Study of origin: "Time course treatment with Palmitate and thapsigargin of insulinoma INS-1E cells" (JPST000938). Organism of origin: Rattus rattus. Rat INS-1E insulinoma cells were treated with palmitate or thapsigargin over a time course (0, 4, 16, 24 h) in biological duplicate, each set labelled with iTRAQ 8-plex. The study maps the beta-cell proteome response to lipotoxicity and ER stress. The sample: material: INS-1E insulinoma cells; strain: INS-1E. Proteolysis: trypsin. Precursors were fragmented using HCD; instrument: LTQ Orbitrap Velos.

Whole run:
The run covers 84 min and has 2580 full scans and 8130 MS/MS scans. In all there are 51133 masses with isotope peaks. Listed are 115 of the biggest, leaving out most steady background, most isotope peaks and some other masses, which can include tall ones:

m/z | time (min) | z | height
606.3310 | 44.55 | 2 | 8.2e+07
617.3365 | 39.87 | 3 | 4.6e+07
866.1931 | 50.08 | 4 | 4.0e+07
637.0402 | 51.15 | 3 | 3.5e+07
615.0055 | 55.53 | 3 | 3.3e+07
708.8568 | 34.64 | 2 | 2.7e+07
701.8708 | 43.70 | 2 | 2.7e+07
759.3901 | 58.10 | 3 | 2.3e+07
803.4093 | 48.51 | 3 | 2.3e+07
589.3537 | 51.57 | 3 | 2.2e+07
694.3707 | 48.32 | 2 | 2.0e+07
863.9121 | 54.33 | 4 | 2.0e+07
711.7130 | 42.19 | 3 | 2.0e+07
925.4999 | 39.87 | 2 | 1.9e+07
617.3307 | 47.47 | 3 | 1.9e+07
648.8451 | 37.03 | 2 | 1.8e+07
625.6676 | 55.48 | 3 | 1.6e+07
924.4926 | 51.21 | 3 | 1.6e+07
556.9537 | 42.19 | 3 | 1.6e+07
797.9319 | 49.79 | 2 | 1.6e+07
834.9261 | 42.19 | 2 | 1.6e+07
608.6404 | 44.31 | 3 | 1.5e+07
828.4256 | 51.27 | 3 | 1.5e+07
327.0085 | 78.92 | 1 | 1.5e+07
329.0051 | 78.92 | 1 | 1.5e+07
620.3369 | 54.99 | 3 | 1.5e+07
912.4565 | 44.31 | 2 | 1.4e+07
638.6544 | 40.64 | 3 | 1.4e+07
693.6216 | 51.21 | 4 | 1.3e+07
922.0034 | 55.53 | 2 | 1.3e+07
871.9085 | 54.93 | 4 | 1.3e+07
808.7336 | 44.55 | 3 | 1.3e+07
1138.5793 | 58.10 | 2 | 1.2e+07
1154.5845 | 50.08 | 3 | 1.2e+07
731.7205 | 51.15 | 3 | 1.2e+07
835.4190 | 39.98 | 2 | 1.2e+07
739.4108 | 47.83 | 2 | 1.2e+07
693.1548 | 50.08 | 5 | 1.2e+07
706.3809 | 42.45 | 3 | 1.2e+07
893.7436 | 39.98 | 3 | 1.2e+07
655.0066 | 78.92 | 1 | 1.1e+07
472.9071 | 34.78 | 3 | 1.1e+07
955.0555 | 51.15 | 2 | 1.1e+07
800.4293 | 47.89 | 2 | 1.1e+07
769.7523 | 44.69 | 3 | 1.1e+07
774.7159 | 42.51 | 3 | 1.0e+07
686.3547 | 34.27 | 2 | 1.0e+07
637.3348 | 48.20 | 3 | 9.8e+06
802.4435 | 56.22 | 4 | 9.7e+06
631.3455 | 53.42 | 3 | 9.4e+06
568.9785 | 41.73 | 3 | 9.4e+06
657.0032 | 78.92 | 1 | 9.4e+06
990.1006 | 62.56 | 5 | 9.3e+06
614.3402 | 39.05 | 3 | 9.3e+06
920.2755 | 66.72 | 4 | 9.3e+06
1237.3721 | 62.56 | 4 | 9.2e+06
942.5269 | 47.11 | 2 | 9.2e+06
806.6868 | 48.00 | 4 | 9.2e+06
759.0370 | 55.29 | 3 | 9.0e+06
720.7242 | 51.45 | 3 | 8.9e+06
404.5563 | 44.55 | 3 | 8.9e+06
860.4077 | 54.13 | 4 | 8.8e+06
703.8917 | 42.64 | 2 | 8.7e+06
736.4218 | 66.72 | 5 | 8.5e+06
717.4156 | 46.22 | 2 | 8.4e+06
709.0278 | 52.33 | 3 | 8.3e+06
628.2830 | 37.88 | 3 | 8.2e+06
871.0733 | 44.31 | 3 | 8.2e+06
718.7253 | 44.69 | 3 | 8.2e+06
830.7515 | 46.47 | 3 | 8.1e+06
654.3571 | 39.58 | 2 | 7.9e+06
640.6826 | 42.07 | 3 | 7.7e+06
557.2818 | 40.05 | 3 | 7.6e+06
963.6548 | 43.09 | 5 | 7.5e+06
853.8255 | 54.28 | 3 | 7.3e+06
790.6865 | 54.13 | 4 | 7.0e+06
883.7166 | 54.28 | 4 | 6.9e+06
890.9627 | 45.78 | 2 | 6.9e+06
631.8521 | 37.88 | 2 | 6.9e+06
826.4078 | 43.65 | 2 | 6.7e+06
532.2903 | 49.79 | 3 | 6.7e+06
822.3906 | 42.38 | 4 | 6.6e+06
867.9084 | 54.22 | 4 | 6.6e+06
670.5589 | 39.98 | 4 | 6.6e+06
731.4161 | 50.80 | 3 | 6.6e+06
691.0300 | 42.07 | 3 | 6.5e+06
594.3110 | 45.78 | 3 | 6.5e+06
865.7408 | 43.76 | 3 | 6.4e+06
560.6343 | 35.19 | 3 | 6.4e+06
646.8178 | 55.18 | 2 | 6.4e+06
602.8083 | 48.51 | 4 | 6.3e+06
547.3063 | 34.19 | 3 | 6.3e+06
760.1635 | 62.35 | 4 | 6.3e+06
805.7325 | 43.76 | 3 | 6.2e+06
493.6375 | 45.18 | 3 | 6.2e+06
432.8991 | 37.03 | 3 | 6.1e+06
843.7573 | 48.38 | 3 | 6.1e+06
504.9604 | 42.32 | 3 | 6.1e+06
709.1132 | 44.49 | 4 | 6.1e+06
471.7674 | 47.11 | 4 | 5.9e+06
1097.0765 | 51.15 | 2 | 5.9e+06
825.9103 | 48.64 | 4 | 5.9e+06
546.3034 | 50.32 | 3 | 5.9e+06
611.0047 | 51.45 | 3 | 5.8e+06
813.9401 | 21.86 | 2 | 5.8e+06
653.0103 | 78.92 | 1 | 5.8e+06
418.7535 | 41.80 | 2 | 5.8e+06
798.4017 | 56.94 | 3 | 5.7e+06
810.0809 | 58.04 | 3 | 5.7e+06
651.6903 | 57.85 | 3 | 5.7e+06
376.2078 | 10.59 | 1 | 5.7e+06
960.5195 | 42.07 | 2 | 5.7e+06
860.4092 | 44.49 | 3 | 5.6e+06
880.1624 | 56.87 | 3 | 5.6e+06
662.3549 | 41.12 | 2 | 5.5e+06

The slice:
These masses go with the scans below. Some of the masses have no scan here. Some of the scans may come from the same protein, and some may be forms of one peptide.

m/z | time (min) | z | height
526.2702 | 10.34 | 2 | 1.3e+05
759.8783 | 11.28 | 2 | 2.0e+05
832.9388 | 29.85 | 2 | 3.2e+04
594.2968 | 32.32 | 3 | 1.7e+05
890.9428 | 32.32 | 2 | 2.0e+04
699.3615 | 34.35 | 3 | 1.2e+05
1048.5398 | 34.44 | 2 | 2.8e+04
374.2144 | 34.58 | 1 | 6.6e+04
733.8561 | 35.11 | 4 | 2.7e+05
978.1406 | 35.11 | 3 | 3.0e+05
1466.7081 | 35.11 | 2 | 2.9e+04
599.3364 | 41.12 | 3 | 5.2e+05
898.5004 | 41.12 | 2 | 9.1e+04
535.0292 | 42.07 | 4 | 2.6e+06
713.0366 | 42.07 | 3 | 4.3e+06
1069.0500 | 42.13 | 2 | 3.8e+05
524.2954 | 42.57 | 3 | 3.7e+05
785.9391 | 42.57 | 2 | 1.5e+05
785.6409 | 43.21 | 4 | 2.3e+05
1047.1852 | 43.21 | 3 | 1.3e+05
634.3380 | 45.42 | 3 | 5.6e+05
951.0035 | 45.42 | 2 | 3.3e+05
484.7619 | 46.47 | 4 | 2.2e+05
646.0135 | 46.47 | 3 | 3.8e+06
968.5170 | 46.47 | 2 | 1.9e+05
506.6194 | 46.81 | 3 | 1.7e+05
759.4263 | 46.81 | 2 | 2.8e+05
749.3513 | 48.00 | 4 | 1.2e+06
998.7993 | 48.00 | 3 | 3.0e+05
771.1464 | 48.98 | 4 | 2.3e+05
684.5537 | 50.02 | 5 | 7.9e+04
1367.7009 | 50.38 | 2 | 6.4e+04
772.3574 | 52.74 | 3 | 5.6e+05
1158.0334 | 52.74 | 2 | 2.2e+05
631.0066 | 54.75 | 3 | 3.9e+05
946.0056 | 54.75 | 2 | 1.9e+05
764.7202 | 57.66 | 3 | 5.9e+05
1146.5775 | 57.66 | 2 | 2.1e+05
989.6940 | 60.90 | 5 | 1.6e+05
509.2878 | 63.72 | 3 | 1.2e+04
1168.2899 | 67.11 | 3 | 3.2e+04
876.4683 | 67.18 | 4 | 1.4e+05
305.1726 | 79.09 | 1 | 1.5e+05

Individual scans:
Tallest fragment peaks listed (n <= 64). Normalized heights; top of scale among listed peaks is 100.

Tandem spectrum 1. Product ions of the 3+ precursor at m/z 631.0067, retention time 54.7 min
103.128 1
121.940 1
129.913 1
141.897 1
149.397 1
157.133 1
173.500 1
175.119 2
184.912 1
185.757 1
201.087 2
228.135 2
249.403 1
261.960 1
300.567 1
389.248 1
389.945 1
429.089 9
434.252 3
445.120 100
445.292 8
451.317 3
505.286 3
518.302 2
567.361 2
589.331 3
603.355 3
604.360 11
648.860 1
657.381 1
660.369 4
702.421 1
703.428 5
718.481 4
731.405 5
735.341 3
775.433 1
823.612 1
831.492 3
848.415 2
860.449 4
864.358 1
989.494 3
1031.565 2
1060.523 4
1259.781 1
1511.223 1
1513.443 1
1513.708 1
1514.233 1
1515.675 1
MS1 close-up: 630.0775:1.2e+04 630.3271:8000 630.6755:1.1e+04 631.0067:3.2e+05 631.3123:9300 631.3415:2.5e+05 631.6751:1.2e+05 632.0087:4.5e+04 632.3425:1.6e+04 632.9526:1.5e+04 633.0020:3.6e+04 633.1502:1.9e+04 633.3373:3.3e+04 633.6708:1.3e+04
Putative IDs:
1. [iTRAQ8plex]-EAVVQAEEAAAEITR, 99%
From: Nucleolar protein 56 (Nop56, F7FCF9, Rattus norvegicus)
Annotation:
175.119	y1
389.248	y3
518.302	y4
589.331	y5
660.369	y6
731.405	y7
860.449	y8
989.494	y9
1060.523	y10
434.252	b1
505.286	b2
604.360	b3
703.428	b4
831.492	b5
1031.565	b7

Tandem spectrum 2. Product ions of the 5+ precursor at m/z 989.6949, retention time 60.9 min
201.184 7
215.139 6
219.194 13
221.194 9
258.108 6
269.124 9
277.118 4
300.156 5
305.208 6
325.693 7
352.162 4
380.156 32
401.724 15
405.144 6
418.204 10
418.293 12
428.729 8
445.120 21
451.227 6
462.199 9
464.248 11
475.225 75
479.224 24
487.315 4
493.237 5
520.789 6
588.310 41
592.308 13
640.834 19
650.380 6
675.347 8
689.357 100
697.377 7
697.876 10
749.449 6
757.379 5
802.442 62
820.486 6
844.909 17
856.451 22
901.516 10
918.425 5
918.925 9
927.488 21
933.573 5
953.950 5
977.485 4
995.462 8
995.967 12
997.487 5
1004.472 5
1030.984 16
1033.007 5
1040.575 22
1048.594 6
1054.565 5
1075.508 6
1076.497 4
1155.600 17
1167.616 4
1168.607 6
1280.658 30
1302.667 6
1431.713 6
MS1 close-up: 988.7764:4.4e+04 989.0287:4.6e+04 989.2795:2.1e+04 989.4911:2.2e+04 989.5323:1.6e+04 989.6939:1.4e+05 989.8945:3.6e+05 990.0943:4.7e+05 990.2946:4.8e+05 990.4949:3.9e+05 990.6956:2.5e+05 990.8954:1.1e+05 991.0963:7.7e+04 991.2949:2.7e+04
Putative IDs: no peptide assigned

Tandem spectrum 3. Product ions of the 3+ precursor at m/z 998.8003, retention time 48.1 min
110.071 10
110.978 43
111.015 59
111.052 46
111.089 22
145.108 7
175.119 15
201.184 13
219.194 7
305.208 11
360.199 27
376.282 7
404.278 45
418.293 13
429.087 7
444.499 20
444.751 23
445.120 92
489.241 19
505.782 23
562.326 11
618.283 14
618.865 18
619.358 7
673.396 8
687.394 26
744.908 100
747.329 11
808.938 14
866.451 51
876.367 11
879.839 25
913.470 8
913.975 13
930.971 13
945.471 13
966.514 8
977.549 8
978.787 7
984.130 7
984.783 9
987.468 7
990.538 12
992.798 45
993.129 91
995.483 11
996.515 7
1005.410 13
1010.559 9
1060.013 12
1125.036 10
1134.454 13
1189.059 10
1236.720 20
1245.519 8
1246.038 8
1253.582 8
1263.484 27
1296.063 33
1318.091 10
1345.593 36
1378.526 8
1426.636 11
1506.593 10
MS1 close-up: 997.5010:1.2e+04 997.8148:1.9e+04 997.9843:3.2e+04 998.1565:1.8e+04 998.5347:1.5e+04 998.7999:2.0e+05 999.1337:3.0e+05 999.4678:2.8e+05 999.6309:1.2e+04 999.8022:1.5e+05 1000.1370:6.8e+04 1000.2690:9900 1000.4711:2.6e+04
Putative IDs:
1. [iTRAQ8plex]-VTSFRDLIHDQDEEEEEEEGQR, 99%
From: NSFL1 cofactor p47 (Nsfl1c, O35987, Rattus norvegicus)
Annotation:
175.119	y1
360.199	y3
489.241	y4
618.283	y5
747.329	y6
876.367	y7
1005.410	y8
1134.454	y9
1263.484	y10
1378.526	y11
1506.593	y12
879.839	y14++
1245.519	y20++
1296.063	y21++
404.278	b1
1010.559	b6
505.782	b6++
562.326	b7++
1236.720	b8
618.865	b8++
687.394	b9++
744.908	b10++
808.938	b11++
866.451	b12++
930.971	b13++
995.483	b14++
1060.013	b15++
1189.059	b17++
1253.582	b18++
1318.091	b19++
376.282	a1
992.798	precursor-H2O+++
993.129	precursor-NH3+++
110.071	imm(H)
305.208	tag ion
619.358	b8++ iso1
1246.038	y20++ iso1

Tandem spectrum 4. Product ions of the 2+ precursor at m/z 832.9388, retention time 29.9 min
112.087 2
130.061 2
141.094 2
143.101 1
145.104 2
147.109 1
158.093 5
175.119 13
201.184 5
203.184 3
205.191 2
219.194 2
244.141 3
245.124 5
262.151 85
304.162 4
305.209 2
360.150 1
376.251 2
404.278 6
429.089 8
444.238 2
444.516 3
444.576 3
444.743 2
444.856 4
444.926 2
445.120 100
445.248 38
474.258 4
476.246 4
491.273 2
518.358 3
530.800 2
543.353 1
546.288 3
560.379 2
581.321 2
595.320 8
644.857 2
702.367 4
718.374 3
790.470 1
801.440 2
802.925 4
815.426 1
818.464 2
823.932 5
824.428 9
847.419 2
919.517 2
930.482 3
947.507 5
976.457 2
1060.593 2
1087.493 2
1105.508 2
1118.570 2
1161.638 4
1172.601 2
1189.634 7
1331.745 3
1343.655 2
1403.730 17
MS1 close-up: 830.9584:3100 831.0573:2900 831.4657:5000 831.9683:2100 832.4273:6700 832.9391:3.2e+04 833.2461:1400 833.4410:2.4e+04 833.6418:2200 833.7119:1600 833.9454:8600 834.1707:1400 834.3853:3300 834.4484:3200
Putative IDs:
1. [iTRAQ8plex]-VREEEIEVDSR, 99%
From: Nucleolar and coiled-body phosphoprotein 1 (Nolc1, P41777, Rattus norvegicus)
Annotation:
175.119	y1
262.151	y2
476.246	y4
718.374	y6
847.419	y7
976.457	y8
1105.508	y9
404.278	b1
560.379	b2
818.464	b4
947.507	b5
474.258	b5++
1060.593	b6
530.800	b6++
1189.634	b7
595.320	b7++
644.857	b8++
1403.730	b9
702.367	b9++
158.093	y1-NH3
244.141	y2-H2O
245.124	y2-NH3
360.150	y3-NH3
1087.493	y9-H2O
543.353	b2-NH3
801.440	b4-NH3
930.482	b5-NH3
1172.601	b7-NH3
790.470	a4
919.517	a5
1161.638	a7
823.932	precursor-H2O++
824.428	precursor-NH3++
112.087	imm(R-NH3)
305.209	tag ion

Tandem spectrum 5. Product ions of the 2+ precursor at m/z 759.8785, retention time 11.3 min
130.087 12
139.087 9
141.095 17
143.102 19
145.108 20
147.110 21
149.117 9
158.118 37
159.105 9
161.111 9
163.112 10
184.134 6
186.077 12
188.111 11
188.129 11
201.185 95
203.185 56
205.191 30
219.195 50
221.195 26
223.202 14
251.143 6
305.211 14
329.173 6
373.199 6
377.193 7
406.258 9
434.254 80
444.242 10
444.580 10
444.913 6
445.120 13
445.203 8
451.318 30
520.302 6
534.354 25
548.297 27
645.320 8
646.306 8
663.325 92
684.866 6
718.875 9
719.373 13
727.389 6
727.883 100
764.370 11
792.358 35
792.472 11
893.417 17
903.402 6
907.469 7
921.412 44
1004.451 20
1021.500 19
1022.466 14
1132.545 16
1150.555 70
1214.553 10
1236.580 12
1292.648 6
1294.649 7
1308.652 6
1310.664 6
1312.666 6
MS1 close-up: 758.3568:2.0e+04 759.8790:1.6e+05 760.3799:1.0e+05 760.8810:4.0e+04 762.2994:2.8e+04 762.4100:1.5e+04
Putative IDs:
1. [iTRAQ8plex]-ENDEEM[Oxidation]K[iTRAQ8plex], 99%
From: Bromodomain containing 1 (Brd1, D3ZUW8, Rattus norvegicus)
Annotation:
451.318	y1
727.389	y3
434.254	b1
548.297	b2
663.325	b3
792.358	b4
921.412	b5
534.354	y2-CH4SO
907.469	y5-CH4SO
1021.500	y6-CH4SO
645.320	b3-H2O
646.306	b3-NH3
903.402	b5-H2O
1004.451	b6-CH4SO
406.258	a1
520.302	a2
764.370	a4
893.417	a5
727.883	precursor-CH4SO++
305.211	tag ion

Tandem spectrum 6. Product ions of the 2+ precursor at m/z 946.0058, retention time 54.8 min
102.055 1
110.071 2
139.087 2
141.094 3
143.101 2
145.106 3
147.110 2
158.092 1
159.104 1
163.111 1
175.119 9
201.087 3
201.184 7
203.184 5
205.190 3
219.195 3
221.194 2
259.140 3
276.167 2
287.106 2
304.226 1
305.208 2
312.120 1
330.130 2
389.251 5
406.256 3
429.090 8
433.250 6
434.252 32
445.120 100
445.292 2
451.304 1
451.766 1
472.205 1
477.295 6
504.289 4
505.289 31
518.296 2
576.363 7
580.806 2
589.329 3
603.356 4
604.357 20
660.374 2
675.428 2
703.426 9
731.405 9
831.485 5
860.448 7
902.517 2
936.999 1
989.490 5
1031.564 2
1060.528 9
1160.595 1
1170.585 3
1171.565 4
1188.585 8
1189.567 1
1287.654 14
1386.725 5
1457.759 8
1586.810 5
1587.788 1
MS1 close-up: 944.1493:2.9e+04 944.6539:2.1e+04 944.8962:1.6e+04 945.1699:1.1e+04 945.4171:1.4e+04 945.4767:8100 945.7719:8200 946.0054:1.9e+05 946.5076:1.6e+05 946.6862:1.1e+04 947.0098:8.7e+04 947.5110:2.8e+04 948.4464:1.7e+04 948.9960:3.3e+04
Same neutral mass as scan 1, in a different charge state and at about the same time. Shared peaks include that scan's y3, y4, y5, y6, y7, y8, y9 and y10.
Putative IDs:
1. [iTRAQ8plex]-EAVVQAEEAAAEITR, 99%
From: Nucleolar protein 56 (Nop56, F7FCF9, Rattus norvegicus)
Annotation:
175.119	y1
276.167	y2
389.251	y3
518.296	y4
589.329	y5
660.374	y6
731.405	y7
860.448	y8
989.490	y9
1060.528	y10
1188.585	y11
1287.654	y12
1386.725	y13
1457.759	y14
434.252	b1
505.289	b2
604.357	b3
703.426	b4
831.485	b5
902.517	b6
1031.564	b7
158.092	y1-NH3
259.140	y2-NH3
1170.585	y11-H2O
1171.565	y11-NH3
406.256	a1
477.295	a2
576.363	a3
675.428	a4
936.999	precursor-H2O++
201.087	int(AE)
312.120	int(AEE-H2O)
330.130	int(AEE)
102.055	imm(E)
305.208	tag ion

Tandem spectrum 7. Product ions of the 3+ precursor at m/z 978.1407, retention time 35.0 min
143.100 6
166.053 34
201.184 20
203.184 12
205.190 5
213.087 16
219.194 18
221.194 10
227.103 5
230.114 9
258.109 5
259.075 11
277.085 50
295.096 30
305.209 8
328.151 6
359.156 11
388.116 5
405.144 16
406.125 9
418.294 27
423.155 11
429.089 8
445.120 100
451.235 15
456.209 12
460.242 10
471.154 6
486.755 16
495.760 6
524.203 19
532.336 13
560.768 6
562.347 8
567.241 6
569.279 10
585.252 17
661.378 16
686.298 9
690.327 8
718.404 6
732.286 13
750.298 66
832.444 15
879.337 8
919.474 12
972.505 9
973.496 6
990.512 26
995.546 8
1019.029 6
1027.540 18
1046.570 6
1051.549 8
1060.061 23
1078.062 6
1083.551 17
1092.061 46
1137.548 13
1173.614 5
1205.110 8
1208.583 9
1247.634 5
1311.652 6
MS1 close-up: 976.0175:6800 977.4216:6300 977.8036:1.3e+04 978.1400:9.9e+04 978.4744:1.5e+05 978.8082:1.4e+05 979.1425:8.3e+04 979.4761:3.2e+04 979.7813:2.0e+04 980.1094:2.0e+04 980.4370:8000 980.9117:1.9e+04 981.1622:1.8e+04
Putative IDs:
1. [iTRAQ8plex]-LNEGNSAM[Oxidation]ANGIEK[iTRAQ8plex]EPETQEM[Oxidation], 99%
From: Septin-9 (Septin9, Q9QZR6, Rattus norvegicus)
Annotation:
166.053	y1
295.096	y2
423.155	y3
524.203	y4
750.298	y6
879.337	y7
1311.652	y8
418.294	b1
532.336	b2
661.378	b3
718.404	b4
832.444	b5
919.474	b6
990.512	b7
1137.548	b8
1208.583	b9
1027.540	b14++
1092.061	b15++
1205.110	b17++
277.085	y2-H2O
359.156	y3-CH4SO
405.144	y3-H2O
406.125	y3-NH3
686.298	y6-CH4SO
732.286	y6-H2O
1247.634	y8-CH4SO
973.496	b7-NH3
1019.029	b14-NH3++
1083.551	b15-NH3++
227.103	int(EP)
230.114	int(TQ)
258.109	int(QE)
328.151	int(PET)
456.209	int(PETQ)
562.347	int(EK[iTRAQ8plex])
585.252	int(PETQE)
305.209	tag ion

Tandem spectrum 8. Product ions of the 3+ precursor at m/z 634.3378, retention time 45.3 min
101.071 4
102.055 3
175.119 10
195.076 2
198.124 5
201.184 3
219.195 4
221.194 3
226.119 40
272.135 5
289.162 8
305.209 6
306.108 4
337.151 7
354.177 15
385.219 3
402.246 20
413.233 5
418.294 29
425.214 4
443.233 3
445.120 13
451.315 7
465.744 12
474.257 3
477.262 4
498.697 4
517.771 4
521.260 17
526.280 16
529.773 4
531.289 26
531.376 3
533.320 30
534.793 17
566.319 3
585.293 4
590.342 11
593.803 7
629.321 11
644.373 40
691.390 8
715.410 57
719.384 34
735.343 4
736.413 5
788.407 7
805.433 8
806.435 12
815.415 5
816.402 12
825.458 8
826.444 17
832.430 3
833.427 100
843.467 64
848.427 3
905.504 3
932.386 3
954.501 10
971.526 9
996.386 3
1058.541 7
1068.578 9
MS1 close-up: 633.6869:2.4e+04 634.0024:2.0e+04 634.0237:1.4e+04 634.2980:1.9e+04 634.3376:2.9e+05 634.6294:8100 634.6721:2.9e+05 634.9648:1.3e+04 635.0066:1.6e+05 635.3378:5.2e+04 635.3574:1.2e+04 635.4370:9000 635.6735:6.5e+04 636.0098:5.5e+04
Putative IDs:
1. [iTRAQ8plex]-LDGENPQQALEINR, 99%
From: Myosin XVB (Myo15b, D3ZUF0, Rattus norvegicus)
Annotation:
175.119	y1
289.162	y2
402.246	y3
531.289	y4
644.373	y5
715.410	y6
843.467	y7
971.526	y8
1068.578	y9
534.793	y9++
418.294	b1
533.320	b2
590.342	b3
719.384	b4
833.427	b5
1058.541	b7
272.135	y2-NH3
385.219	y3-NH3
825.458	y7-H2O
826.444	y7-NH3
413.233	y7-H2O++
954.501	y8-NH3
477.262	y8-H2O++
526.280	y9-NH3++
815.415	b5-H2O
816.402	b5-NH3
691.390	a4
805.433	a5
198.124	int(PQ-CO)
226.119	int(PQ)
354.177	int(PQQ)
425.214	int(PQQA)
101.071	imm(Q)
102.055	imm(E)
305.209	tag ion

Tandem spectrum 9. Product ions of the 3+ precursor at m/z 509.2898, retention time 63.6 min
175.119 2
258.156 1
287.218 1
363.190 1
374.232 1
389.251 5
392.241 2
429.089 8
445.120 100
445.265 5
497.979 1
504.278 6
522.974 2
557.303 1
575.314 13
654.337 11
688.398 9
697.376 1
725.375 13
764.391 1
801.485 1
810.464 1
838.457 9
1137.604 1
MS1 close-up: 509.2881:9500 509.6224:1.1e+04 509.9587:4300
Putative IDs:
1. [iTRAQ8plex]-SFDALLADLTR, 99%
From: Neuronal migration protein doublecortin (Dcx, Q9ESI7, Rattus norvegicus)
Annotation:
175.119	y1
389.251	y3
504.278	y4
575.314	y5
688.398	y6
801.485	y7
392.241	b1
654.337	b3
725.375	b4
838.457	b5
1137.604	b8
258.156	y2-H2O
557.303	y5-H2O
697.376	a4
810.464	a5

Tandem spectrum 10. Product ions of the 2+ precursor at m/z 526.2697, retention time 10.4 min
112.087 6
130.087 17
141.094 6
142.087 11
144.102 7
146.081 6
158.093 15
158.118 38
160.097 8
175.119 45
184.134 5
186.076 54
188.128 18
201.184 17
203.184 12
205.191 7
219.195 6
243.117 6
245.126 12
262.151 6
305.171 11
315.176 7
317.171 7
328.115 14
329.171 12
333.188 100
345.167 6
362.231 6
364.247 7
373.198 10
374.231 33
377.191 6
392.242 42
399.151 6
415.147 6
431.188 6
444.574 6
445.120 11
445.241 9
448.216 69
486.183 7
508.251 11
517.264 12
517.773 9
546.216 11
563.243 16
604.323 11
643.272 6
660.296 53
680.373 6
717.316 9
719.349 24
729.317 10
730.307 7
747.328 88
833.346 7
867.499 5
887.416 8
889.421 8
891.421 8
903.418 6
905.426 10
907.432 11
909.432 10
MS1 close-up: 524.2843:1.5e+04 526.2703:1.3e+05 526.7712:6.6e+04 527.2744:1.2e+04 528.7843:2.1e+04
Putative IDs:
1. [iTRAQ8plex]-SPDDASR, 99%
From: Alpha-enolase (Eno1, P04764, Rattus norvegicus)
Annotation:
175.119	y1
262.151	y2
333.188	y3
448.216	y4
563.243	y5
660.296	y6
392.242	b1
604.323	b3
719.349	b4
158.093	y1-NH3
245.126	y2-NH3
315.176	y3-H2O
431.188	y4-NH3
546.216	y5-NH3
643.272	y6-NH3
364.247	a1
517.264	precursor-H2O++
328.115	int(PDD)
399.151	int(PDDA)
486.183	int(PDDAS)
112.087	imm(R-NH3)
517.773	precursor-H2O++ iso1

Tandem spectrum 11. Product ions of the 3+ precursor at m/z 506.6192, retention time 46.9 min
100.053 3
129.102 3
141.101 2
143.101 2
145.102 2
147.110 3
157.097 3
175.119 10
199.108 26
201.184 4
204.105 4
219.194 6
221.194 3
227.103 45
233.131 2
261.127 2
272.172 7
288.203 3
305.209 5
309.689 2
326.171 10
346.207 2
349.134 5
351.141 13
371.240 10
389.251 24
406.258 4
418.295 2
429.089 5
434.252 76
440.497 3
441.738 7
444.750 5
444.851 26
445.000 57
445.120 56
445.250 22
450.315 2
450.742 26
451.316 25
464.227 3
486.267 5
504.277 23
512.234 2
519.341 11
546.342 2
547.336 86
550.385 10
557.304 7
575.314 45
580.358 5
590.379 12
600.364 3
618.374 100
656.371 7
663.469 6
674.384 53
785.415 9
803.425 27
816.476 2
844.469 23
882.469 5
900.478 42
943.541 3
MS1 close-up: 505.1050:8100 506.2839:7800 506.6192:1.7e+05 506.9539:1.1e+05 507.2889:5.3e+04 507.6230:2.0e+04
Putative IDs:
1. [iTRAQ8plex]-ELAPEVADTLR, 99%
From: DNA-directed RNA polymerase I subunit RPA2 (Polr1b, O54888, Rattus norvegicus)
Annotation:
175.119	y1
288.203	y2
389.251	y3
504.277	y4
575.314	y5
674.384	y6
803.425	y7
900.478	y8
450.742	y8++
434.252	b1
547.336	b2
618.374	b3
844.469	b5
943.541	b6
371.240	y3-H2O
486.267	y4-H2O
557.304	y5-H2O
656.371	y6-H2O
785.415	y7-H2O
882.469	y8-H2O
441.738	y8-H2O++
600.364	b3-H2O
406.258	a1
519.341	a2
590.379	a3
816.476	a5
199.108	int(PE-CO)
227.103	int(PE)
326.171	int(PEV)
512.234	int(PEVAD)
305.209	tag ion

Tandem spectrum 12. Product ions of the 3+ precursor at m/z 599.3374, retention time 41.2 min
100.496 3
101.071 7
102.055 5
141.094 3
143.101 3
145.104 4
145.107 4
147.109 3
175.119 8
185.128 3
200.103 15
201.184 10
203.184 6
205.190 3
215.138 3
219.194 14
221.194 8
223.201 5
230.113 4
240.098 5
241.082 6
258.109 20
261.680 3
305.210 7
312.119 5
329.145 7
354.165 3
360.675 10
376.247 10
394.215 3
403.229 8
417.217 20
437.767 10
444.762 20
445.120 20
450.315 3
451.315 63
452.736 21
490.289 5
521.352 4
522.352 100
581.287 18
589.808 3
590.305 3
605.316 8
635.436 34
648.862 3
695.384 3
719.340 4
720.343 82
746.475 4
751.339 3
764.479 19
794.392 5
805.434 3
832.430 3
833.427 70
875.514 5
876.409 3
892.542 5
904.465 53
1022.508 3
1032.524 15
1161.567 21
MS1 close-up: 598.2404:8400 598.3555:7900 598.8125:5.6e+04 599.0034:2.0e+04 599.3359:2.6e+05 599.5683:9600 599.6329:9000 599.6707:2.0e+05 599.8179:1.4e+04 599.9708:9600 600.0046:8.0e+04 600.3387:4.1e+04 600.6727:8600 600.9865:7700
Putative IDs:
1. [iTRAQ8plex]-ANDDLAQEIAK[iTRAQ8plex], 99%
From: Protein O-glucosyltransferase 1 (Poglut1, G3V9D0, Rattus norvegicus)
Annotation:
451.315	y1
522.352	y2
261.680	y2++
635.436	y3
764.479	y4
892.542	y5
376.247	b1
490.289	b2
605.316	b3
720.343	b4
833.427	b5
904.465	b6
1032.524	b7
1161.567	b8
746.475	y4-H2O
875.514	y5-NH3
437.767	y5-H2O++
805.434	a5
185.128	int(LA)
200.103	int(AQ)
230.113	int(QE-CO)
240.098	int(QE-H2O)
258.109	int(QE)
329.145	int(AQE)
101.071	imm(Q)
102.055	imm(E)
305.210	tag ion

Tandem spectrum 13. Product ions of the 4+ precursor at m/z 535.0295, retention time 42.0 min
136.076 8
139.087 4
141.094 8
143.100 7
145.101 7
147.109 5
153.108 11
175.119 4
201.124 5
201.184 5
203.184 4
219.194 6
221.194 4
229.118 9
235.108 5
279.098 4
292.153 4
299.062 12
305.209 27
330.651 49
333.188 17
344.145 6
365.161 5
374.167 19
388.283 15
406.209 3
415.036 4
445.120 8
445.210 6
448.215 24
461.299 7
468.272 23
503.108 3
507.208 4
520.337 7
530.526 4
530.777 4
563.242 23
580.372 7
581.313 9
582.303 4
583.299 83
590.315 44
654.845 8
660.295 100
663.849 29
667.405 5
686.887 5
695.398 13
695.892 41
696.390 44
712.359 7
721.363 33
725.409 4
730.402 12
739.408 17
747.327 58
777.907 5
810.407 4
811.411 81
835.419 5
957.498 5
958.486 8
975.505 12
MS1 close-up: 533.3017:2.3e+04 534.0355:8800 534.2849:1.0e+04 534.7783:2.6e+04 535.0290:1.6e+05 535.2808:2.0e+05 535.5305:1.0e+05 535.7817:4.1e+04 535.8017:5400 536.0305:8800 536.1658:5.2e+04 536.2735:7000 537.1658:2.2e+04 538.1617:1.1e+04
Relative to scan 10, the neutral mass is about 1085.56 Da heavier. The peaks in common include scan 10's y1, y3, y4, y5 and y6.
Putative IDs:
1. [iTRAQ8plex]-YDLDFK[iTRAQ8plex]SPDDASR, 99%
From: Alpha-enolase (Eno1, P04764, Rattus norvegicus)
Annotation:
175.119	y1
333.188	y3
448.215	y4
563.242	y5
660.295	y6
330.651	y6++
747.327	y7
374.167	y7++
590.315	y8++
663.849	y9++
721.363	y10++
777.907	y11++
835.419	y12++
468.272	b1
583.299	b2
696.390	b3
811.411	b4
958.486	b5
695.892	b6++
739.408	b7++
365.161	y7-H2O++
581.313	y8-H2O++
654.845	y9-H2O++
712.359	y10-H2O++
686.887	b6-H2O++
730.402	b7-H2O++
530.526	precursor-H2O++++
530.777	precursor-NH3++++
201.124	int(DL-CO)
229.118	int(DL)
344.145	int(DLD)
520.337	int(K[iTRAQ8plex]S)
580.372	int(FK[iTRAQ8plex])
667.405	int(FK[iTRAQ8plex]S)
695.398	int(DFK[iTRAQ8plex])
136.076	imm(Y)
305.209	tag ion

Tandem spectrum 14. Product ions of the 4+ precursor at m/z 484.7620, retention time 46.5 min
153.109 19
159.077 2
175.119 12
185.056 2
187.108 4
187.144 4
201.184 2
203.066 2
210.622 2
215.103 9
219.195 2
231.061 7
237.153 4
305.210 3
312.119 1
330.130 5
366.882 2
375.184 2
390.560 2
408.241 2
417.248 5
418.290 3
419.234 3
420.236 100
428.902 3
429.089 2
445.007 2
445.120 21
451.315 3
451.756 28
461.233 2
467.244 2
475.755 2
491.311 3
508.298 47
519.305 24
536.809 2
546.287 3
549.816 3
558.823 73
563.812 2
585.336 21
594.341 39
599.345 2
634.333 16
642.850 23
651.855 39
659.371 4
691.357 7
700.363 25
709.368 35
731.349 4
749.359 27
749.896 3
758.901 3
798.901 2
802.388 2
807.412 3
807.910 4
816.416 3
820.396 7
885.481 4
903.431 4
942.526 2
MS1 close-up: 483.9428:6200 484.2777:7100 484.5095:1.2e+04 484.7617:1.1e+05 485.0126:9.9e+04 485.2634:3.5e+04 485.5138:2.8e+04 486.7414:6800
Putative IDs:
1. [iTRAQ8plex]-DVDDATLSRLELER, 99%
From: Peripherin (Prph, P21807, Rattus norvegicus)
Annotation:
175.119	y1
417.248	y3
546.287	y4
659.371	y5
408.241	y6++
451.756	y7++
508.298	y8++
558.823	y9++
594.341	y10++
651.855	y11++
709.368	y12++
758.901	y13++
420.236	b1
519.305	b2
634.333	b3
749.359	b4
820.396	b5
885.481	y7-NH3
549.816	y9-H2O++
585.336	y10-H2O++
642.850	y11-H2O++
700.363	y12-H2O++
749.896	y13-H2O++
731.349	b4-H2O
802.388	b5-H2O
903.431	b6-H2O
491.311	a2
187.108	int(VD-CO)
203.066	int(DD-CO)
215.103	int(VD)
231.061	int(DD)
330.130	int(VDD)
305.210	tag ion

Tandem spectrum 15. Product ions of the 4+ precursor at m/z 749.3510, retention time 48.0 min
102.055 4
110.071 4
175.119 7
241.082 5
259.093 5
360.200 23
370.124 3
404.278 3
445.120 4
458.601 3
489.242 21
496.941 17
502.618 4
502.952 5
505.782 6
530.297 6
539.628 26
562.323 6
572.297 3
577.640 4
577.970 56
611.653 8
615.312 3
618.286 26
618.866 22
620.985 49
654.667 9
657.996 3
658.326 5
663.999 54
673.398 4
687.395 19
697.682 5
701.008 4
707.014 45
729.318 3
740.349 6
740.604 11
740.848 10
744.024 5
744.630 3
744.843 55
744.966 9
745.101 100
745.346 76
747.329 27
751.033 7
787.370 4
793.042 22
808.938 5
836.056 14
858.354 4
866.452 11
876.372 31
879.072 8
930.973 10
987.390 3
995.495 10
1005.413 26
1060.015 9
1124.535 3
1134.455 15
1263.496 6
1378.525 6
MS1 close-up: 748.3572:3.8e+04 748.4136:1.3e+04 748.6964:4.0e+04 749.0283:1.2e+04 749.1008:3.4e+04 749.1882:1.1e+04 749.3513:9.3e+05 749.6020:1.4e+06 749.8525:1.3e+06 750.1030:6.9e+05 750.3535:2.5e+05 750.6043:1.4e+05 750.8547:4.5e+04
Same neutral mass as scan 3, at another charge and at about the same time. Shared peaks include scan 3's y4, y5, y6, y7, y8, y9, y10 and y11.
Putative IDs:
1. [iTRAQ8plex]-VTSFRDLIHDQDEEEEEEEGQR, 99%
From: NSFL1 cofactor p47 (Nsfl1c, O35987, Rattus norvegicus)
Annotation:
175.119	y1
360.200	y3
489.242	y4
618.286	y5
747.329	y6
876.372	y7
1005.413	y8
1134.455	y9
1263.496	y10
1378.525	y11
404.278	b1
505.782	b6++
562.323	b7++
618.866	b8++
687.395	b9++
458.601	b9+++
496.941	b10+++
808.938	b11++
539.628	b11+++
866.452	b12++
577.970	b12+++
930.973	b13++
620.985	b13+++
995.495	b14++
663.999	b14+++
1060.015	b15++
707.014	b15+++
1124.535	b16++
793.042	b17+++
836.056	b18+++
879.072	b19+++
729.318	y6-H2O
858.354	y7-H2O
744.843	precursor-H2O++++
745.101	precursor-NH3++++
241.082	int(EE-H2O)
259.093	int(EE)
102.055	imm(E)
110.071	imm(H)
745.346	precursor-NH3++++ iso1

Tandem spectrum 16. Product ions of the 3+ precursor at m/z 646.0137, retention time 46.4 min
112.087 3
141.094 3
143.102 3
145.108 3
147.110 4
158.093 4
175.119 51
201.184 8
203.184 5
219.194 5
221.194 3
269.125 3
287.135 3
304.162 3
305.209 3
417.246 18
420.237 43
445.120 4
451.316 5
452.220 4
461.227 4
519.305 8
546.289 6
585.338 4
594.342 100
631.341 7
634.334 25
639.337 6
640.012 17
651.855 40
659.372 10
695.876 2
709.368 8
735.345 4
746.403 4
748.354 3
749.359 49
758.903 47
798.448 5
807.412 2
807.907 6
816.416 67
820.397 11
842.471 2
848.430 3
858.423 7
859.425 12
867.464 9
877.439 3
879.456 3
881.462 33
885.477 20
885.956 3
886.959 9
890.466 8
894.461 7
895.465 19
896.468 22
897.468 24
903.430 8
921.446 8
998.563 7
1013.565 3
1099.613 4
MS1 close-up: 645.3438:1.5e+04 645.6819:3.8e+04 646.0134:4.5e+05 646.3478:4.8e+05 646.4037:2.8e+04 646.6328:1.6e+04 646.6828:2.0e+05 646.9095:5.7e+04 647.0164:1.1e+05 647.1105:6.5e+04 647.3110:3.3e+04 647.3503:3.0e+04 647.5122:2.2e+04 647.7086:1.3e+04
The same neutral mass as scan 14, at another charge and at about the same time. Recurring here: scan 14's y1, y3, y4, y5, y10++, y11++, y12++ and y13++.
Putative IDs:
1. [iTRAQ8plex]-DVDDATLSRLELER, 99%
From: Peripherin (Prph, P21807, Rattus norvegicus)
Annotation:
175.119	y1
304.162	y2
417.246	y3
546.289	y4
659.372	y5
594.342	y10++
651.855	y11++
709.368	y12++
758.903	y13++
420.237	b1
519.305	b2
634.334	b3
749.359	b4
820.397	b5
921.446	b6
639.337	b9++
695.876	b10++
881.462	b13++
158.093	y1-NH3
287.135	y2-NH3
798.448	y6-NH3
885.477	y7-NH3
998.563	y8-NH3
1099.613	y9-NH3
585.338	y10-H2O++
903.430	b6-H2O
640.012	precursor-H2O+++
112.087	imm(R-NH3)
305.209	tag ion

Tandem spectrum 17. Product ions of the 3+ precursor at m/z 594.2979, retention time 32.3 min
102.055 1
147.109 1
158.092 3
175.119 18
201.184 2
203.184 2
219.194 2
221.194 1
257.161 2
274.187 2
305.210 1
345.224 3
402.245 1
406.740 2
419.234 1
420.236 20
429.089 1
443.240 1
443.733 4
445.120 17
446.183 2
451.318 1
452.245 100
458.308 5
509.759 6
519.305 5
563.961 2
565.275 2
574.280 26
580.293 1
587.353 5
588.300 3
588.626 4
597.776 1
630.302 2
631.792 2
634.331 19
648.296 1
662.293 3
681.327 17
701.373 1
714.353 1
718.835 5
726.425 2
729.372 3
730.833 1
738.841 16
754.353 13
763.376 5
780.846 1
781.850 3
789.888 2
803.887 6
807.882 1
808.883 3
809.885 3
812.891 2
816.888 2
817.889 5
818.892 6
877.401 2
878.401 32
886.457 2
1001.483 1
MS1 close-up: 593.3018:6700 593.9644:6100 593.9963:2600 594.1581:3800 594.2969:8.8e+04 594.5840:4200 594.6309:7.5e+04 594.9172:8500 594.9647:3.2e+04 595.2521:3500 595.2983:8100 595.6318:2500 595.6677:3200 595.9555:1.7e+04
Putative IDs:
1. [iTRAQ8plex]-DVDEDC[Carbamidomethyl]RELAVR, 99%
From: Telomere length regulation protein TEL2 homolog (Telo2, D3ZQ30, Rattus norvegicus)
Annotation:
175.119	y1
274.187	y2
345.224	y3
458.308	y4
587.353	y5
452.245	y7++
509.759	y8++
574.280	y9++
631.792	y10++
681.327	y11++
420.236	b1
519.305	b2
634.331	b3
763.376	b4
878.401	b5
597.776	b7++
662.293	b8++
718.835	b9++
754.353	b10++
803.887	b11++
158.092	y1-NH3
257.161	y2-NH3
726.425	y6-NH3
886.457	y7-NH3
443.240	y7-H2O++
443.733	y7-NH3++
1001.483	y8-NH3
565.275	y9-H2O++
588.300	precursor-H2O+++
588.626	precursor-NH3+++
446.183	int(C[Carbamidomethyl]RE)
102.055	imm(E)
305.210	tag ion

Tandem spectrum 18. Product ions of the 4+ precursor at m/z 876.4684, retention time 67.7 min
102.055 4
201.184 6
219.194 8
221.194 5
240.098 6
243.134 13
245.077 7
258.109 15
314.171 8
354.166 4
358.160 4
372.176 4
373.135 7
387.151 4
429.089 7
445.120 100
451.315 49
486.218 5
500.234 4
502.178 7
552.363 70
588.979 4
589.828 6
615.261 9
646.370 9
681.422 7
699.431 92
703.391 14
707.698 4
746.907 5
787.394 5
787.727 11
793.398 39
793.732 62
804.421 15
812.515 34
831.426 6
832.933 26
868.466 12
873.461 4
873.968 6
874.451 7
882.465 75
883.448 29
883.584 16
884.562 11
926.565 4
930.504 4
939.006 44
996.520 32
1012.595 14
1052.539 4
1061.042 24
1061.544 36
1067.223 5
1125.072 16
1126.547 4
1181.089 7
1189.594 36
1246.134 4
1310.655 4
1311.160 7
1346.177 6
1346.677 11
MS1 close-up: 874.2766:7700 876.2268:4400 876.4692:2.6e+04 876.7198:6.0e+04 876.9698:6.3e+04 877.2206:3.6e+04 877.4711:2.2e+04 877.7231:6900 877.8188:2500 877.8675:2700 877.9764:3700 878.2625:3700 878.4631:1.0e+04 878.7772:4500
Putative IDs:
1. [iTRAQ8plex]-TFFILHDINSDGVLDEQELEALFTK[iTRAQ8plex], 99%
From: Nucleobindin-1 (Nucb1, Q63083, Rattus norvegicus)
Annotation:
451.315	y1
552.363	y2
699.431	y3
812.515	y4
1012.595	y6
926.565	b5
589.828	b7++
646.370	b8++
703.391	b9++
746.907	b10++
804.421	b11++
832.933	b12++
882.465	b13++
939.006	b14++
996.520	b15++
1061.042	b16++
1125.072	b17++
1189.594	b18++
1246.134	b19++
1310.655	b20++
1346.177	b21++
681.422	y3-H2O
873.461	b13-H2O++
1181.089	b18-NH3++
240.098	int(EQ-H2O)
243.134	int(EL)
245.077	int(DE)
258.109	int(EQ)
314.171	int(LEA)
354.166	int(ELE-H2O)
358.160	int(LDE)
372.176	int(ELE)
373.135	int(DEQ)
387.151	int(EQE)
486.218	int(LDEQ)
500.234	int(EQEL)
502.178	int(DEQE)
102.055	imm(E)
873.968	b13-H2O++ iso1
1061.544	b16++ iso1
1311.160	b20++ iso1
1346.677	b21++ iso1

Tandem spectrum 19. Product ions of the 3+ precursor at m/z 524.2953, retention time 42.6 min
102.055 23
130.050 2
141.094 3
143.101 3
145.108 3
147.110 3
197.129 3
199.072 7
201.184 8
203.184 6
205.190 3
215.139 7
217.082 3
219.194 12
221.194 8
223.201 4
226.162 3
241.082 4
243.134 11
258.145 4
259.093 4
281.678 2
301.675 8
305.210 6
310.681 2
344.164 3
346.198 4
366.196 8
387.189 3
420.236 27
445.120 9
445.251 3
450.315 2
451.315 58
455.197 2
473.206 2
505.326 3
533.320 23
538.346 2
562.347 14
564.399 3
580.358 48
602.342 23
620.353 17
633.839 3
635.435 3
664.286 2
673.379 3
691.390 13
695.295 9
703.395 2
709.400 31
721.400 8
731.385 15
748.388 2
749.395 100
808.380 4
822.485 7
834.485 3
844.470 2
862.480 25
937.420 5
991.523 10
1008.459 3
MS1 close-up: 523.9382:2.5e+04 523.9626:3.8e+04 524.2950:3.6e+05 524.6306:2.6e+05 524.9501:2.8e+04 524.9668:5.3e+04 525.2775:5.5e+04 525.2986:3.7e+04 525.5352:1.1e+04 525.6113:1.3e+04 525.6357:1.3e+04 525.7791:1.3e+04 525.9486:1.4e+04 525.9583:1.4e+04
Putative IDs:
1. [iTRAQ8plex]-DLSELEEK[iTRAQ8plex], 99%
From: Leucine carboxyl methyltransferase 1 (Lcmt1, Q6P4Z6, Rattus norvegicus)
Annotation:
451.315	y1
226.162	y1++
580.358	y2
709.400	y3
822.485	y4
420.236	b1
533.320	b2
620.353	b3
749.395	b4
862.480	b5
991.523	b6
562.347	y2-H2O
281.678	y2-H2O++
691.390	y3-H2O
346.198	y3-H2O++
602.342	b3-H2O
731.385	b4-H2O
844.470	b5-H2O
505.326	a2
721.400	a4
834.485	a5
199.072	int(SE-H2O)
215.139	int(EL-CO)
217.082	int(SE)
241.082	int(EE-H2O)
243.134	int(EL)
259.093	int(EE)
102.055	imm(E)
305.210	tag ion

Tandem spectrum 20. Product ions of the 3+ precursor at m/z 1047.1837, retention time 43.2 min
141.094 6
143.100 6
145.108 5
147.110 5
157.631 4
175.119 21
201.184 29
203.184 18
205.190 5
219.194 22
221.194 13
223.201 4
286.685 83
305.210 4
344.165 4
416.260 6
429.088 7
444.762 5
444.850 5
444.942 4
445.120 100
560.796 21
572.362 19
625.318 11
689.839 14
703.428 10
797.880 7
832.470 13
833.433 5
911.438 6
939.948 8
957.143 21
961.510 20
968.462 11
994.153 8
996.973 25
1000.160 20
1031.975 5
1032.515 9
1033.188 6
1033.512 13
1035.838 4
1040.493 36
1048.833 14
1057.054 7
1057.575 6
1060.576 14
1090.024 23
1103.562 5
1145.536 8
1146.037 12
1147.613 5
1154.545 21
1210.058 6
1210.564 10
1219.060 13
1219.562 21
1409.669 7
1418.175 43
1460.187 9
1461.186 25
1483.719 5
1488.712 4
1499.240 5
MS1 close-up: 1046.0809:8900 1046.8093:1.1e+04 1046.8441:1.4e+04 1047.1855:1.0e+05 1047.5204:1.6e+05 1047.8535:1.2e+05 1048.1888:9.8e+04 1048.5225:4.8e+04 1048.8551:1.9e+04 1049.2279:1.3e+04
Putative IDs:
1. [Acetyl]-VEK[iTRAQ8plex]EEVSGGGGGISEEEAAQYDRQIR, 99%
From: SUMO-activating enzyme subunit 1 (Sae1, Q6AXQ0, Rattus norvegicus)
Annotation:
175.119	y1
416.260	y3
572.362	y4
286.685	y4++
560.796	y9++
625.318	y10++
689.839	y11++
797.880	y13++
911.438	y16++
939.948	y17++
968.462	y18++
996.973	y19++
1040.493	y20++
1090.024	y21++
1154.545	y22++
1219.060	y23++
957.143	y24+++
1000.160	y25+++
703.428	b3
832.470	b4
961.510	b5
1060.576	b6
1147.613	b7
833.433	y6-NH3
1032.515	y8-NH3
1103.562	y9-NH3
1031.975	y20-NH3++
1146.037	y22-NH3++
1210.058	y23-H2O++
1210.564	y23-NH3++
1418.175	b24-NH3++
305.210	tag ion
1219.562	y23++ iso1

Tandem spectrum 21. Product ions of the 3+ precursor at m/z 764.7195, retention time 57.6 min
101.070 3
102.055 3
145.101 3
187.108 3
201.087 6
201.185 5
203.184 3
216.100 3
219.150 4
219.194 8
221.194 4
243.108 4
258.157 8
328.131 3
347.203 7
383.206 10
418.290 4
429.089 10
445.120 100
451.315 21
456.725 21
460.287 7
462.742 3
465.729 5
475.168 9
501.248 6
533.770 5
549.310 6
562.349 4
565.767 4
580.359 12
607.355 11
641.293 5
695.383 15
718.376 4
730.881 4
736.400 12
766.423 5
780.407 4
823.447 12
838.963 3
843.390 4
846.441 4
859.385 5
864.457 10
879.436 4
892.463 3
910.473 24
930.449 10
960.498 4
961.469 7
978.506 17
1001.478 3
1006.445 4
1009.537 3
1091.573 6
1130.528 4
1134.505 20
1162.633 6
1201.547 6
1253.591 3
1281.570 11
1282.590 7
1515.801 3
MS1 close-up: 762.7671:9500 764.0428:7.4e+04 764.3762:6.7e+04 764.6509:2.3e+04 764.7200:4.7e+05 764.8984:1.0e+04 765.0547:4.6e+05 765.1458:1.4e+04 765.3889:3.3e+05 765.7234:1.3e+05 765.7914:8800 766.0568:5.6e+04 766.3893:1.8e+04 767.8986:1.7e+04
Putative IDs:
1. [iTRAQ8plex]-LDFSM[Dioxidation]AEALNQEFLATR, 85%
2. something unlisted, 15%
From: Peripherin (Prph, P21807, Rattus norvegicus)
Annotation:
347.203	y3
460.287	y4
607.355	y5
736.400	y6
864.457	y7
978.506	y8
1091.573	y9
1162.633	y10
418.290	b1
930.449	b5
1001.478	b6
1130.528	b7
1201.547	b8
258.157	y2-H2O
718.376	y6-H2O
846.441	y7-H2O
960.498	y8-H2O
961.469	y8-NH3
101.070	imm(Q)
102.055	imm(E)

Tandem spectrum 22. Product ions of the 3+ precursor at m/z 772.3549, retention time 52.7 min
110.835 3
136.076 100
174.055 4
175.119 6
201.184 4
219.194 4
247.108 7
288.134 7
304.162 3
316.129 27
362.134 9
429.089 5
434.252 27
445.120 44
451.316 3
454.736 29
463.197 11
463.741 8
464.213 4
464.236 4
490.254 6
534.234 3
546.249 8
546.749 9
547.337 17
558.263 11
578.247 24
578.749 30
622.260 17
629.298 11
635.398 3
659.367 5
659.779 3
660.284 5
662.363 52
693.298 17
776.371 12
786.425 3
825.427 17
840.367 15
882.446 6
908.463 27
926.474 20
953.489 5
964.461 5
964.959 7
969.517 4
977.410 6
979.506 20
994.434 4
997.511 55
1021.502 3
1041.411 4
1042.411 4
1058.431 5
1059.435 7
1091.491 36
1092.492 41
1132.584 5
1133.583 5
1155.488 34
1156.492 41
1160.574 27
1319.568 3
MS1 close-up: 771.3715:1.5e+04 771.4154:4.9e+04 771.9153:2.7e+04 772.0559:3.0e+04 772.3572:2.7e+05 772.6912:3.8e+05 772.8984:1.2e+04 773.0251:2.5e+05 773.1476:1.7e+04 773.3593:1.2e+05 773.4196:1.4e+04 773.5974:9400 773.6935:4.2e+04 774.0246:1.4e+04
Putative IDs:
1. [iTRAQ8plex]-EIDYTAYPW[Dioxidation]FAGNM[Oxidation]ER, 90%
From: Vav guanine nucleotide exchange factor 2 (Vav2, A0ABK0LN59, Rattus norvegicus)
Annotation:
175.119	y1
304.162	y2
622.260	y5
693.298	y6
840.367	y7
1058.431	y8
1155.488	y9
578.247	y9++
659.779	y10++
434.252	b1
547.337	b2
662.363	b3
825.427	b4
926.474	b5
997.511	b6
1160.574	b7
558.263	y5-CH4SO
629.298	y6-CH4SO
776.371	y7-CH4SO
994.434	y8-CH4SO
1041.411	y8-NH3
1091.491	y9-CH4SO
546.249	y9-CH4SO++
908.463	b5-H2O
979.506	b6-H2O
969.517	a6
1132.584	a7
288.134	int(PW[Dioxidation]-CO)
316.129	int(PW[Dioxidation])
463.197	int(PW[Dioxidation]F)
534.234	int(PW[Dioxidation]FA)
136.076	imm(Y)
546.749	y9-CH4SO++ iso1
578.749	y9++ iso1
1042.411	y8-NH3 iso1
1092.492	y9-CH4SO iso1
1133.583	a7 iso1
1156.492	y9 iso1

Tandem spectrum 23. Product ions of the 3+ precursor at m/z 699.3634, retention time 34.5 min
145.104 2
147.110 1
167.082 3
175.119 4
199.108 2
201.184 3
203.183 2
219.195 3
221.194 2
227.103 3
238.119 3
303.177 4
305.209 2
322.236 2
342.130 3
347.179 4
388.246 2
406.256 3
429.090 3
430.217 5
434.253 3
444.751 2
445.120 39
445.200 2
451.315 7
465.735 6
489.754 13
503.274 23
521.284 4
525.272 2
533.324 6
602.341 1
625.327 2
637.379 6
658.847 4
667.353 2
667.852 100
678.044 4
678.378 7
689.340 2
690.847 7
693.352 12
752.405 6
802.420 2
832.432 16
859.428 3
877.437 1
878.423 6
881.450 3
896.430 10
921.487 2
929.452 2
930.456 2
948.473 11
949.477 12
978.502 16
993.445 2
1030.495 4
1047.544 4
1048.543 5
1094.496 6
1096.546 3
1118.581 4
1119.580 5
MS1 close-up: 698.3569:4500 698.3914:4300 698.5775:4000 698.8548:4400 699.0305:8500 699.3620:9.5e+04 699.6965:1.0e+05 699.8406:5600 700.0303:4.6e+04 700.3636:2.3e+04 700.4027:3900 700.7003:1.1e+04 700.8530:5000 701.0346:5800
Putative IDs:
1. [iTRAQ8plex]-EVC[Carbamidomethyl]PSAVAPEDGEK[iTRAQ8plex], 99%
From: Autophagy protein 5 (Atg5, Q3MQ06, Rattus norvegicus)
Annotation:
451.315	y1
637.379	y3
752.405	y4
881.450	y5
978.502	y6
489.754	y6++
525.272	y7++
434.253	b1
533.324	b2
693.352	b3
877.437	b5
948.473	b6
1047.544	b7
1118.581	b8
859.428	b5-H2O
930.456	b6-H2O
406.256	a1
1048.543	precursor++
342.130	int(PED)
305.209	tag ion
949.477	b6 iso1
1119.580	b8 iso1

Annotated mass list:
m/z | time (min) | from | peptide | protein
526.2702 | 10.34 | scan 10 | [iTRAQ8plex]-SPDDASR | Eno1
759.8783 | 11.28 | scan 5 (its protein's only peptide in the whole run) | [iTRAQ8plex]-ENDEEM[Oxidation]K[iTRAQ8plex] | Brd1 (rests on one peptide)
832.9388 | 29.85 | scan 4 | [iTRAQ8plex]-VREEEIEVDSR | Nolc1
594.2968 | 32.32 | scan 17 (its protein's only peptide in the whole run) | [iTRAQ8plex]-DVDEDC[Carbamidomethyl]RELAVR | Telo2 (rests on one peptide)
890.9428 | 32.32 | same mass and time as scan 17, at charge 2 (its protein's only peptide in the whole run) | [iTRAQ8plex]-DVDEDC[Carbamidomethyl]RELAVR | Telo2 (rests on one peptide)
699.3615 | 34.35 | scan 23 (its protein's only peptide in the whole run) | [iTRAQ8plex]-EVC[Carbamidomethyl]PSAVAPEDGEK[iTRAQ8plex] | Atg5 (rests on one peptide)
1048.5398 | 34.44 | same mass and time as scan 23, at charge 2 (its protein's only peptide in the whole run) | [iTRAQ8plex]-EVC[Carbamidomethyl]PSAVAPEDGEK[iTRAQ8plex] | Atg5 (rests on one peptide)
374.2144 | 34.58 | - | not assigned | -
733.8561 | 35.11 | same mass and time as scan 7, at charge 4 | [iTRAQ8plex]-LNEGNSAM[Oxidation]ANGIEK[iTRAQ8plex]EPETQEM[Oxidation] | Septin9
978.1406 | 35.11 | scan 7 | [iTRAQ8plex]-LNEGNSAM[Oxidation]ANGIEK[iTRAQ8plex]EPETQEM[Oxidation] | Septin9
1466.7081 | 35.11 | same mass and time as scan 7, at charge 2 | [iTRAQ8plex]-LNEGNSAM[Oxidation]ANGIEK[iTRAQ8plex]EPETQEM[Oxidation] | Septin9
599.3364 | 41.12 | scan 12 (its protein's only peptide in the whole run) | [iTRAQ8plex]-ANDDLAQEIAK[iTRAQ8plex] | Poglut1 (rests on one peptide)
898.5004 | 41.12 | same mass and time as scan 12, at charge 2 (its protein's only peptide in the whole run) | [iTRAQ8plex]-ANDDLAQEIAK[iTRAQ8plex] | Poglut1 (rests on one peptide)
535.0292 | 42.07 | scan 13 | [iTRAQ8plex]-YDLDFK[iTRAQ8plex]SPDDASR | Eno1
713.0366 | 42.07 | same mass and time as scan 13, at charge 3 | [iTRAQ8plex]-YDLDFK[iTRAQ8plex]SPDDASR | Eno1
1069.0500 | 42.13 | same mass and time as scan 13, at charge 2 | [iTRAQ8plex]-YDLDFK[iTRAQ8plex]SPDDASR | Eno1
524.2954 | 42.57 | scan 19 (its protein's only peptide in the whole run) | [iTRAQ8plex]-DLSELEEK[iTRAQ8plex] | Lcmt1 (rests on one peptide)
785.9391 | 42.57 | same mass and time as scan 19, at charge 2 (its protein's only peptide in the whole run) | [iTRAQ8plex]-DLSELEEK[iTRAQ8plex] | Lcmt1 (rests on one peptide)
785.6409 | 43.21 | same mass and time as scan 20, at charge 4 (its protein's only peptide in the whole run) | [Acetyl]-VEK[iTRAQ8plex]EEVSGGGGGISEEEAAQYDRQIR | Sae1 (rests on one peptide)
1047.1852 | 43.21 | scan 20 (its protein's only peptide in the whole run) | [Acetyl]-VEK[iTRAQ8plex]EEVSGGGGGISEEEAAQYDRQIR | Sae1 (rests on one peptide)
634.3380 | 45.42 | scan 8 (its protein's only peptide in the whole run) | [iTRAQ8plex]-LDGENPQQALEINR | Myo15b (rests on one peptide)
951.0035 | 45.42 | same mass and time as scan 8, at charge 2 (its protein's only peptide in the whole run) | [iTRAQ8plex]-LDGENPQQALEINR | Myo15b (rests on one peptide)
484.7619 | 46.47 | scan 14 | [iTRAQ8plex]-DVDDATLSRLELER | Prph
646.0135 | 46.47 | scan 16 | [iTRAQ8plex]-DVDDATLSRLELER | Prph
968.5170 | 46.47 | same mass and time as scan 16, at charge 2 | [iTRAQ8plex]-DVDDATLSRLELER | Prph
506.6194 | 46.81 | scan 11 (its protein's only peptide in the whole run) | [iTRAQ8plex]-ELAPEVADTLR | Polr1b (rests on one peptide)
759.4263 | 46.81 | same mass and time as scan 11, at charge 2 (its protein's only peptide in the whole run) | [iTRAQ8plex]-ELAPEVADTLR | Polr1b (rests on one peptide)
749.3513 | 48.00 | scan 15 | [iTRAQ8plex]-VTSFRDLIHDQDEEEEEEEGQR | Nsfl1c
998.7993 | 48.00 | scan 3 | [iTRAQ8plex]-VTSFRDLIHDQDEEEEEEEGQR | Nsfl1c
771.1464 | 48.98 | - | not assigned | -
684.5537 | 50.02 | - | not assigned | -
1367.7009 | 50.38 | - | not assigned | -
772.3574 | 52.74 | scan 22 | [iTRAQ8plex]-EIDYTAYPW[Dioxidation]FAGNM[Oxidation]ER | Vav2
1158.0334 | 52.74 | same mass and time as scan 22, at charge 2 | [iTRAQ8plex]-EIDYTAYPW[Dioxidation]FAGNM[Oxidation]ER | Vav2
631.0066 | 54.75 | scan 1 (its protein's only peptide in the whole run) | [iTRAQ8plex]-EAVVQAEEAAAEITR | Nop56 (rests on one peptide)
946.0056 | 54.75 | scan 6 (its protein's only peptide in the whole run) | [iTRAQ8plex]-EAVVQAEEAAAEITR | Nop56 (rests on one peptide)
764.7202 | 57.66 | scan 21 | [iTRAQ8plex]-LDFSM[Dioxidation]AEALNQEFLATR | Prph
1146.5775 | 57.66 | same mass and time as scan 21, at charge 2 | [iTRAQ8plex]-LDFSM[Dioxidation]AEALNQEFLATR | Prph
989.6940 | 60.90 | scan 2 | not assigned | -
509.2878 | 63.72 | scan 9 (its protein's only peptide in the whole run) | [iTRAQ8plex]-SFDALLADLTR | Dcx (rests on one peptide)
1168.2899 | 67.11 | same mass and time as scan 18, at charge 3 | [iTRAQ8plex]-TFFILHDINSDGVLDEQELEALFTK[iTRAQ8plex] | Nucb1
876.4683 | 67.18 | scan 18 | [iTRAQ8plex]-TFFILHDINSDGVLDEQELEALFTK[iTRAQ8plex] | Nucb1
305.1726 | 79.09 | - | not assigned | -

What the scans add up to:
- Scans 10 and 13: 2 peptides of Alpha-enolase (Eno1, P04764, Rattus norvegicus). These scans cover residues 257-269 of its 434 residues.
- Scans 14, 16 and 21: 2 peptides of Peripherin (Prph, P21807, Rattus norvegicus). These scans cover residues 75-91 and 200-213 of its 468 residues.